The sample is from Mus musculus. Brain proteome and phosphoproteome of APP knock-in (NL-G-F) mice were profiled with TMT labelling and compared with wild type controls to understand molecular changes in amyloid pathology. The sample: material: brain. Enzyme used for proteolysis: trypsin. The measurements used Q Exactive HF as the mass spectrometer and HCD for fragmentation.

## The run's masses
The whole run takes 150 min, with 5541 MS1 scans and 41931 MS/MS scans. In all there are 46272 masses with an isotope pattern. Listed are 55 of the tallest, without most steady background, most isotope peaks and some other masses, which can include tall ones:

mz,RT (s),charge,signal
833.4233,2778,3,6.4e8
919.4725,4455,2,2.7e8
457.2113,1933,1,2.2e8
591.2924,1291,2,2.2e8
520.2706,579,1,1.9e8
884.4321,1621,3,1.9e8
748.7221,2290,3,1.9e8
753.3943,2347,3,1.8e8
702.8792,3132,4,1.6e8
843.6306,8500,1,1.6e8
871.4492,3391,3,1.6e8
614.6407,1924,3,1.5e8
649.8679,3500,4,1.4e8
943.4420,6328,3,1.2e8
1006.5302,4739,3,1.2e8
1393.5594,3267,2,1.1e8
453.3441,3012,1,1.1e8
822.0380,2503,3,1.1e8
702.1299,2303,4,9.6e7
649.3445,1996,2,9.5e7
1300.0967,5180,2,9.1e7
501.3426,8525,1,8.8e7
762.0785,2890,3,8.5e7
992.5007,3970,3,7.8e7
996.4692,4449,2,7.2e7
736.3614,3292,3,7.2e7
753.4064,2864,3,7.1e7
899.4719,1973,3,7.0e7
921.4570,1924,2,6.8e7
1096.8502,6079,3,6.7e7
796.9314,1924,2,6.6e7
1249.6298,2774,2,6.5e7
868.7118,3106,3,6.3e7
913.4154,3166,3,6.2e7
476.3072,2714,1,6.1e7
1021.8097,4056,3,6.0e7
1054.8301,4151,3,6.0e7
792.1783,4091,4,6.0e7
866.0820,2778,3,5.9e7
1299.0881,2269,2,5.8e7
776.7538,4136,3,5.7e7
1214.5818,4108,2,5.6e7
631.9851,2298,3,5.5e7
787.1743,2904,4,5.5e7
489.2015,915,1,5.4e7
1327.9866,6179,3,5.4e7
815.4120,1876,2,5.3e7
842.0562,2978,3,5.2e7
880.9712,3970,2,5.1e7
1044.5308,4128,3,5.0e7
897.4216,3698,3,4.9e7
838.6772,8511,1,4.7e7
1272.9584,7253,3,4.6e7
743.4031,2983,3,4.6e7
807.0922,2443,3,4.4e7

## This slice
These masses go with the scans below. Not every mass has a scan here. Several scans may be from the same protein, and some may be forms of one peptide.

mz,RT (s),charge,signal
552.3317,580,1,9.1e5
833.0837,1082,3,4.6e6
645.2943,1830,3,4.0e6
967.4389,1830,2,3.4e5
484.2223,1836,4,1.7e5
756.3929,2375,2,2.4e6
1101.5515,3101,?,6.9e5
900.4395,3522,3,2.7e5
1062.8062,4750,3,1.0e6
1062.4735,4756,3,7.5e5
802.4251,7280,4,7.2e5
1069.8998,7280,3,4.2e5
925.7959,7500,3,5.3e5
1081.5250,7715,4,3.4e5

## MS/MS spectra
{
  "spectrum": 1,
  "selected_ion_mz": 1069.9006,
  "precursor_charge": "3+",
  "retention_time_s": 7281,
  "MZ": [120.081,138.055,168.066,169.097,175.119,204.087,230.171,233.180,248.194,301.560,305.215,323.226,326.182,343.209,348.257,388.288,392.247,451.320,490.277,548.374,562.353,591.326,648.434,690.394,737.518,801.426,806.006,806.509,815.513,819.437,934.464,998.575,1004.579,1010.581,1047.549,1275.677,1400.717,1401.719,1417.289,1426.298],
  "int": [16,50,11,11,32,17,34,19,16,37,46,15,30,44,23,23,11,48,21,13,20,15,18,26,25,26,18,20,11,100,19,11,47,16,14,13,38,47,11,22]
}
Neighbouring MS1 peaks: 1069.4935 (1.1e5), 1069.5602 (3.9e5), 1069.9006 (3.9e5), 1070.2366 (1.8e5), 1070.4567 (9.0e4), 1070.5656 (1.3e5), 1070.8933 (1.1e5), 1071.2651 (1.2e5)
Peak assignments: y1 +R 175.12 | y3 +PA 343.21 | y4 +F 490.28 | y5 +T 591.33 | y6 +V 690.39 | y7 +E 819.44 | y8 +D 934.46 | y9 +L 1047.55 | b1 +(tmtpro)-K(tmtpro) 737.52 | y3-NH3 326.18 | y7-H2O 801.43 | y13-H3PO4 1400.72 | b4-H3PO4++ 648.43 | b7-H3PO4++ 806.01 | PA internal 169.10 | immonium F 120.08 | tag ion 305.22 | b7-H3PO4++ iso1 806.51 | y13-H3PO4 iso1 1401.72
Call: (tmtpro)-K(tmtpro)K(tmtpro)GS(ph)ISDGS(ph)NILDEVTFPAR at M+1
Confidence: 0.95

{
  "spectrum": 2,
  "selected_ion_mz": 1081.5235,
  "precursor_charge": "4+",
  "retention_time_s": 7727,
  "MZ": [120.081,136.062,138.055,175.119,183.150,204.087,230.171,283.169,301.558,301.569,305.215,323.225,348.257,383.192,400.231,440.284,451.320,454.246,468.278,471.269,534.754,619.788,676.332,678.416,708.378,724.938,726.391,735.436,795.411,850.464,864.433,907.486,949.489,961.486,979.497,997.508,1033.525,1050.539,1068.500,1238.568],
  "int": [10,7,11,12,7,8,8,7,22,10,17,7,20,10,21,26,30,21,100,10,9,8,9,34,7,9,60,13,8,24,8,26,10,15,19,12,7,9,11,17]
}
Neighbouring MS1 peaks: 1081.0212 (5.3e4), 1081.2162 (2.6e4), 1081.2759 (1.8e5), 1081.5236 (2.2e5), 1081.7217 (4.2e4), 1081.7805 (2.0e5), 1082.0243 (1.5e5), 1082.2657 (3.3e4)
Peak assignments: y1 +R 175.12 | y4 +PAG 400.23 | y5 +A 471.27 | y8 +PGT 726.39 | b1 +[+304.2071]-Y 468.28 | b3 +PL 678.42 | b4 +G 735.44 | b5 +D 850.46 | b6 +G 907.49 | b7 +C[+58.0055] 1068.50 | y5-NH3 454.25 | y8-H2O 708.38 | y9-H3PO4 795.41 | y11-H3PO4 979.50 | y12-H3PO4 1050.54 | b9-H2O 1238.57 | a1 440.28 | PLGD internal 383.19 | immonium F 120.08 | tag ion 305.22
Call: [+304.2071]-YPLGDGC[+58.0055]STLLADVLQTHNTVFQEHAAPSS[+79.9663]PGTAPAGR at M+2
Confidence: 0.75
Next best: [+304.2071]-YPLGDGC[+58.0055]S[+79.9663]TLLADVLQTHNTVFQEHAAPSSPGTAPAGR at M+2, probability 0.05
Positional isomers that this scan does not fully resolve.

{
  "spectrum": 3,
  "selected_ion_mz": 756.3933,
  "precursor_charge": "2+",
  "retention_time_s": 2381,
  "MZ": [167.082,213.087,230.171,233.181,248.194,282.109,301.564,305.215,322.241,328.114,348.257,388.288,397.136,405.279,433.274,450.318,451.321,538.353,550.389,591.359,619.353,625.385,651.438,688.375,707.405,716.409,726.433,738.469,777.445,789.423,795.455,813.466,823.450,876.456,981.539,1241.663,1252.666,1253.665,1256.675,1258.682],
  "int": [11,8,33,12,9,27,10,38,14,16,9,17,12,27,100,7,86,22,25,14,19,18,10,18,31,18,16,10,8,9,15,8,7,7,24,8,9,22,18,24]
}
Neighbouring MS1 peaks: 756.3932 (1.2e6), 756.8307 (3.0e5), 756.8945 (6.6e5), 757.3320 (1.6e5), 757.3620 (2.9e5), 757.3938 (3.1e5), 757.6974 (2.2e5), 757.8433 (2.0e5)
Peak assignments: y1 +K(tmtpro) 451.32 | y2 +S 538.35 | y3 +S 625.39 | y4 +T 726.43 | b1 +(tmtpro)-Q 433.27 | b2 +W 619.35 | y5-H3PO4 795.46 | y6-H3PO4 981.54 | b3-H3PO4 688.38 | b4-H3PO4 789.42 | b5-H3PO4 876.46 | a1 405.28 | a2 591.36 | precursor-H3PO4++ 707.41 | tag ion 305.22
Call: (tmtpro)-QWS(ph)TSSK(tmtpro)
Confidence: 0.95

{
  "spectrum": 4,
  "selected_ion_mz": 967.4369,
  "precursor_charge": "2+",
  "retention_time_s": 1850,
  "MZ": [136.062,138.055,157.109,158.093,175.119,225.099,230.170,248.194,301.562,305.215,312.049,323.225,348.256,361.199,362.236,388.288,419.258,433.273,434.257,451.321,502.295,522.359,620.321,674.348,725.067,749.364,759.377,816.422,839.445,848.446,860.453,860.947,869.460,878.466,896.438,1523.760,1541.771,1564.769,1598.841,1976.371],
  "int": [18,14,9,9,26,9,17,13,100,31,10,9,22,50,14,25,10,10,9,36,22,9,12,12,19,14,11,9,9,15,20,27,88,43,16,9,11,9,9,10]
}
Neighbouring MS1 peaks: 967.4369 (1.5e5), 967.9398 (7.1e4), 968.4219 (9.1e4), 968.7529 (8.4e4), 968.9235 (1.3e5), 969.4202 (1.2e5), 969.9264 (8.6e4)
Peak assignments: y1 +R 175.12 | y2 +W 361.20 | b1 +(tmtpro)-G 362.24 | b2 +A 433.27 | y1-H2O 157.11 | y1-NH3 158.09 | y6-H3PO4 759.38 | y7-H3PO4 896.44 | b3-H3PO4 502.30 | tag ion 305.22
Call: (tmtpro)-GAS(ph)PSRHSIS(ph)EWR
Confidence: 0.65
Next best: (tmtpro)-GAS(ph)PSRHS(ph)ISEWR, probability 0.25
Positional isomers that this scan does not fully resolve.

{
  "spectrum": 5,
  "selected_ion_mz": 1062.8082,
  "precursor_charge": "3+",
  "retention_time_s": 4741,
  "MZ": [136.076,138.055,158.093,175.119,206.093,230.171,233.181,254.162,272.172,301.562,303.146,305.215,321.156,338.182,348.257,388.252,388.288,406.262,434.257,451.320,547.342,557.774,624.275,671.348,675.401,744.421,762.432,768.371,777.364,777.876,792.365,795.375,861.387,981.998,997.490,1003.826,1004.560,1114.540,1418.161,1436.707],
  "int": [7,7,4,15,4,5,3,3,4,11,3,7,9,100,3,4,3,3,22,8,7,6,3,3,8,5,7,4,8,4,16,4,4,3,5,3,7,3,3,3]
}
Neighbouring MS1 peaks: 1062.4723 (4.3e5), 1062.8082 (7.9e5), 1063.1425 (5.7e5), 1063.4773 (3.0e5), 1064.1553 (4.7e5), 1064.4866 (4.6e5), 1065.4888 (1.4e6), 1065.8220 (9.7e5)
Peak assignments: y1 +R 175.12 | y2 +Y 338.18 | y5 +NGD 624.28 | y7 +PA 792.37 | b1 +(tmtpro)-E 434.26 | b2 +I 547.34 | b3 +Q 675.40 | b4 +S 762.43 | b6 +LE 1004.56 | b10 1436.71 | y1-NH3 158.09 | y2-NH3 321.16 | y8-H3PO4 861.39 | y10-H3PO4 1114.54 | y10-H3PO4++ 557.77 | b4-H2O 744.42 | a1 406.26 | PR internal 254.16 | immonium Y 136.08 | tag ion 305.22
Call: (tmtpro)-EIQSLETSEDQLS(ph)EPRS(ph)PANGDYR at M+1
Confidence: 0.80
Next best: (tmtpro)-EIQSLETS(ph)EDQLSEPRS(ph)PANGDYR at M+1, probability 0.10; (tmtpro)-EIQSLET(ph)SEDQLSEPRS(ph)PANGDYR at M+1, probability 0.05
Positional isomers that this scan does not fully resolve.

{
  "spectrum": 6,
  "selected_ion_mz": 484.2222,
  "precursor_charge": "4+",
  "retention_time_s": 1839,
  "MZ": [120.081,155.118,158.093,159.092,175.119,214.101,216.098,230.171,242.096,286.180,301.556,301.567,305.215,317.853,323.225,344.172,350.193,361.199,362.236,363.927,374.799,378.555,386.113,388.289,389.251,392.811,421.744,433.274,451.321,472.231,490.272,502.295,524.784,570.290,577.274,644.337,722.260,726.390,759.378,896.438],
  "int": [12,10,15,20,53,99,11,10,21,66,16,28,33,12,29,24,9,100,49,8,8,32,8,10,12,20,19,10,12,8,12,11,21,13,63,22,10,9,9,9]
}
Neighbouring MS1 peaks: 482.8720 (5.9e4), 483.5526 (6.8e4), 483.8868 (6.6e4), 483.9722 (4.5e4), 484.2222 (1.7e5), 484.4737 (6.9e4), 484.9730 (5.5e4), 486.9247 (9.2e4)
Peak assignments: y1 +R 175.12 | y2 +W 361.20 | y4 +SE 577.27 | b1 +(tmtpro)-G 362.24 | b2 +A 433.27 | y1-NH3 158.09 | y2-NH3 344.17 | y3-H2O 472.23 | y6-H3PO4 759.38 | y7-H3PO4 896.44 | y9-H3PO4++ 570.29 | b3-H3PO4 502.30 | b6-H3PO4++ 421.74 | b7-H3PO4++ 490.27 | immonium W 159.09 | tag ion 305.22
Call: (tmtpro)-GAS(ph)PSRHS(ph)ISEWR
Confidence: 0.95

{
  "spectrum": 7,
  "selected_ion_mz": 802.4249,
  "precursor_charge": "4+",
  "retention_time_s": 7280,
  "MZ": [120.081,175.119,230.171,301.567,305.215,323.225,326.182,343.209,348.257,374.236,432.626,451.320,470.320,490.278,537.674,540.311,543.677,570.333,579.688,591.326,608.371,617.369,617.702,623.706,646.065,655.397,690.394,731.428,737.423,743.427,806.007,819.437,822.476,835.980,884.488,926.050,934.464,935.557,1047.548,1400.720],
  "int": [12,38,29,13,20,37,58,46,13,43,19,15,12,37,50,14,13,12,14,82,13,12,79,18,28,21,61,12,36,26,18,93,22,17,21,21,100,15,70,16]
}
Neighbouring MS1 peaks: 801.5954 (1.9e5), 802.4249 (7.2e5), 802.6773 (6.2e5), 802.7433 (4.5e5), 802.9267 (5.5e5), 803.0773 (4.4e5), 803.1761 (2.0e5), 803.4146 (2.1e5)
Peak assignments: y1 +R 175.12 | y3 +PA 343.21 | y4 +F 490.28 | y5 +T 591.33 | y6 +V 690.39 | y7 +E 819.44 | y8 +D 934.46 | y9 +L 1047.55 | b7+++ 570.33 | y3-NH3 326.18 | y13-H3PO4 1400.72 | b7-H3PO4++ 806.01 | immonium F 120.08 | tag ion 305.22
Call: (tmtpro)-K(tmtpro)K(tmtpro)GS(ph)ISDGS(ph)NILDEVTFPAR
Confidence: 0.45
Next best: (tmtpro)-K(tmtpro)K(tmtpro)GSIS(ph)DGS(ph)NILDEVTFPAR, probability 0.40
Positional isomers that this scan does not fully resolve.

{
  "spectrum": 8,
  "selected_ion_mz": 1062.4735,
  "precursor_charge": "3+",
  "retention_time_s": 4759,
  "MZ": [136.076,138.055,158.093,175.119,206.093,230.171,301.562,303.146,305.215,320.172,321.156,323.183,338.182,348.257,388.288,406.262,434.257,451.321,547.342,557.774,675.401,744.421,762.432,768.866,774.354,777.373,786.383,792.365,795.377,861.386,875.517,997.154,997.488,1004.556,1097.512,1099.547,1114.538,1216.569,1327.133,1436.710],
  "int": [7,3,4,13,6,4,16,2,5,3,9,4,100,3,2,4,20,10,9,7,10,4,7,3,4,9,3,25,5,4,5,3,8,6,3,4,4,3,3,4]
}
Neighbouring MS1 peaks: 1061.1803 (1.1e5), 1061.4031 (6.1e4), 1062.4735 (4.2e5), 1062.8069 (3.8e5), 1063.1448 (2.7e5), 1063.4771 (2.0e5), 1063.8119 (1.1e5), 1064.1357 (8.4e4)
Peak assignments: y1 +R 175.12 | y2 +Y 338.18 | y7 792.37 | b1 +(tmtpro)-E 434.26 | b2 +I 547.34 | b3 +Q 675.40 | b4 +S 762.43 | b5 +L 875.52 | b6 +E 1004.56 | b10 1436.71 | y1-NH3 158.09 | y2-H2O 320.17 | y2-NH3 321.16 | y7-H2O 774.35 | y8-H3PO4 861.39 | y10-H3PO4 1114.54 | y10-H3PO4++ 557.77 | b4-H2O 744.42 | a1 406.26 | immonium Y 136.08 | tag ion 305.22
Call: (tmtpro)-EIQSLETSEDQLS(ph)EPRS(ph)PANGDYR
Confidence: 0.40
Next best: (tmtpro)-EIQSLETS(ph)EDQLSEPRS(ph)PANGDYR, probability 0.35; (tmtpro)-EIQSLET(ph)SEDQLSEPRS(ph)PANGDYR, probability 0.20
Positional isomers that this scan does not fully resolve.

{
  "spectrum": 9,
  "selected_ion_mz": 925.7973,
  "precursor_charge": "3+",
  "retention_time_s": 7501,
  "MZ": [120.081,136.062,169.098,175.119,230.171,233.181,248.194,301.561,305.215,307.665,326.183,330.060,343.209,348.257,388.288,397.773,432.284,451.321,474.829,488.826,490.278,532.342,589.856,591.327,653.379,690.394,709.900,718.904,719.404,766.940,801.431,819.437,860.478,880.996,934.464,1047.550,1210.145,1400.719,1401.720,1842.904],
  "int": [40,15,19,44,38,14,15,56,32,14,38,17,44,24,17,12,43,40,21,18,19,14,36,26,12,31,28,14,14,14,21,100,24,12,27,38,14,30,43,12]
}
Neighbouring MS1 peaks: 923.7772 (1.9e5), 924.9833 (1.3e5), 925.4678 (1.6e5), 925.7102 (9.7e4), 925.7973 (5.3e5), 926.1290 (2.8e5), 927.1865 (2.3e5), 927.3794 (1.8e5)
Peak assignments: y1 +R 175.12 | y3 +PA 343.21 | y4 +F 490.28 | y5 +T 591.33 | y6 +V 690.39 | y7 +E 819.44 | y8 +D 934.46 | y9 +L 1047.55 | b2++ +(tmtpro)-K(tmtpro)G 397.77 | y3-NH3 326.18 | y7-H2O 801.43 | y13-H3PO4 1400.72 | b3-H3PO4++ 432.28 | b4-H3PO4++ 488.83 | b5-H3PO4++ 532.34 | b6-H3PO4++ 589.86 | PA internal 169.10 | immonium F 120.08 | tag ion 305.22 | y13-H3PO4 iso1 1401.72
Call: (tmtpro)-K(tmtpro)GS(ph)ISDGS(ph)NILDEVTFPAR at M+1
Confidence: 0.98

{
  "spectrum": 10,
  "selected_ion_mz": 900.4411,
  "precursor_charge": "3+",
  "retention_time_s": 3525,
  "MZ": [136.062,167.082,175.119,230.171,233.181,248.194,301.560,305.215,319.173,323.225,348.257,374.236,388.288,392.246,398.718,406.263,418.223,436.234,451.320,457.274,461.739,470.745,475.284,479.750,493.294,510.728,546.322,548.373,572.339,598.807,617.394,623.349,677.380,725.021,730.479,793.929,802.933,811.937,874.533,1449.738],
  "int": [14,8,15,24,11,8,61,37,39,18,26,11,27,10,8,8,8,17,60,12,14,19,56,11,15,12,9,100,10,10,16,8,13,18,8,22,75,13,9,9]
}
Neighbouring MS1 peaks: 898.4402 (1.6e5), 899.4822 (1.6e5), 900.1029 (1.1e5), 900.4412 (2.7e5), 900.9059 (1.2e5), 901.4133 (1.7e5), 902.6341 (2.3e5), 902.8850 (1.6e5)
Peak assignments: y1 +K(tmtpro) 451.32 | y2 +P 548.37 | b1 +(tmtpro)-S 392.25 | b2 +T 493.29 | b4 +PS 677.38 | b6++ +HG 436.23 | y3-H3PO4 617.39 | y4-H3PO4 730.48 | y6-H3PO4 874.53 | b2-H2O 475.28 | b3-H2O 572.34 | b5-H2O++ 398.72 | b7-H3PO4++ 470.75 | b7-H2O++ 510.73 | tag ion 305.22
Call: (tmtpro)-STPSHGS(ph)VSSLNSTGSLS(ph)PK(tmtpro) at M+1
Confidence: 0.40
Next best: (tmtpro)-STPSHGSVS(ph)SLNSTGSLS(ph)PK(tmtpro) at M+1, probability 0.15; (tmtpro)-STPSHGSVSS(ph)LNSTGSLS(ph)PK(tmtpro) at M+1, probability 0.15; (tmtpro)-STPSHGSVSSLNS(ph)TGSLS(ph)PK(tmtpro) at M+1, probability 0.15
Positional isomers that this scan does not fully resolve.

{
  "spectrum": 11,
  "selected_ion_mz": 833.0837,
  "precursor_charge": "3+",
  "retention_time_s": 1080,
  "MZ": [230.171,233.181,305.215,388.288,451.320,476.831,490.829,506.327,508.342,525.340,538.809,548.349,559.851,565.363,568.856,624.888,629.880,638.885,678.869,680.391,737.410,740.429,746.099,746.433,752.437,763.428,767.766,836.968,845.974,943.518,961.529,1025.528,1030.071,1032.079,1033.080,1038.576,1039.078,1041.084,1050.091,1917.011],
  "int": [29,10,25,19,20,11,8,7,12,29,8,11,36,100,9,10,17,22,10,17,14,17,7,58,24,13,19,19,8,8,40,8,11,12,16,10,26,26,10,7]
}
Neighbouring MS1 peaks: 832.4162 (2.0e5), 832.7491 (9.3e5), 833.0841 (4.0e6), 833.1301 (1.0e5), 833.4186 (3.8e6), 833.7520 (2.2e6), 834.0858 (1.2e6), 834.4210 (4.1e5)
Peak assignments: y1 +K(tmtpro) 451.32 | y2 +G 508.34 | y3 +G 565.36 | y4 +N(deam) 680.39 | y7 +PTM(ox) 1025.53 | b2 +(tmtpro)-SR 548.35 | b3++ +K(tmtpro) 490.83 | y5-CH4SO 763.43 | y7-CH4SO 961.53 | b4-H2O++ 525.34 | b5-H3PO4++ 568.86 | tag ion 305.22
Call: (tmtpro)-SRK(tmtpro)SS(ph)GT(ph)PTM(ox)N(deam)GGK(tmtpro)
Confidence: 0.50

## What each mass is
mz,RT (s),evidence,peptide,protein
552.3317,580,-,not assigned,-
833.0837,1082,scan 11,(tmtpro)-SRK(tmtpro)SS(ph)GT(ph)PTM(ox)N(deam)GGK(tmtpro) (uncertain),"Fgf12, if the peptide is right"
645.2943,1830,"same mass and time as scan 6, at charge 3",(tmtpro)-GAS(ph)PSRHS(ph)ISEWR,Pitpnm2
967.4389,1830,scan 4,(tmtpro)-GAS(ph)PSRHSIS(ph)EWR (site uncertain),Pitpnm2
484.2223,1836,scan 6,(tmtpro)-GAS(ph)PSRHS(ph)ISEWR,Pitpnm2
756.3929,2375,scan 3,(tmtpro)-QWS(ph)TSSK(tmtpro),Pitpnm2
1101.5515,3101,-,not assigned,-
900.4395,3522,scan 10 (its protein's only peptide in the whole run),(tmtpro)-STPSHGS(ph)VSSLNSTGSLS(ph)PK(tmtpro) at M+1 (site uncertain),Eps15l1 (rests on one peptide)
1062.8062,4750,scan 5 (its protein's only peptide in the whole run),(tmtpro)-EIQSLETSEDQLS(ph)EPRS(ph)PANGDYR at M+1 (site uncertain),Tmem108 (rests on one peptide)
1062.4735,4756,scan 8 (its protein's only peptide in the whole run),(tmtpro)-EIQSLETSEDQLS(ph)EPRS(ph)PANGDYR (site uncertain),Tmem108 (rests on one peptide)
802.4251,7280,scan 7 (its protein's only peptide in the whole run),(tmtpro)-K(tmtpro)K(tmtpro)GS(ph)ISDGS(ph)NILDEVTFPAR (site uncertain),Mlc1 (rests on one peptide)
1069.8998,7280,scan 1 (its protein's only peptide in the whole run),(tmtpro)-K(tmtpro)K(tmtpro)GS(ph)ISDGS(ph)NILDEVTFPAR at M+1,Mlc1 (rests on one peptide)
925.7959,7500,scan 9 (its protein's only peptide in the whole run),(tmtpro)-K(tmtpro)GS(ph)ISDGS(ph)NILDEVTFPAR at M+1,Mlc1 (rests on one peptide)
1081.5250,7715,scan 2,[+304.2071]-YPLGDGC[+58.0055]STLLADVLQTHNTVFQEHAAPSS[+79.9663]PGTAPAGR at M+2 (uncertain),"Pitpnm2, if the peptide is right"

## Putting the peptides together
- Scans 1, 7 and 9: 2 peptides of Membrane protein MLC1 (Mlc1, Q8VHK5). These scans cover residues 180-199 of its 382 residues.
- Scans 3, 4 and 6: 2 peptides of Membrane-associated phosphatidylinositol transfer protein 2 (Pitpnm2, Q6ZPQ6). These scans cover residues 300-306 and 314-326 of its 1335 residues. Scan 2 may belong here too.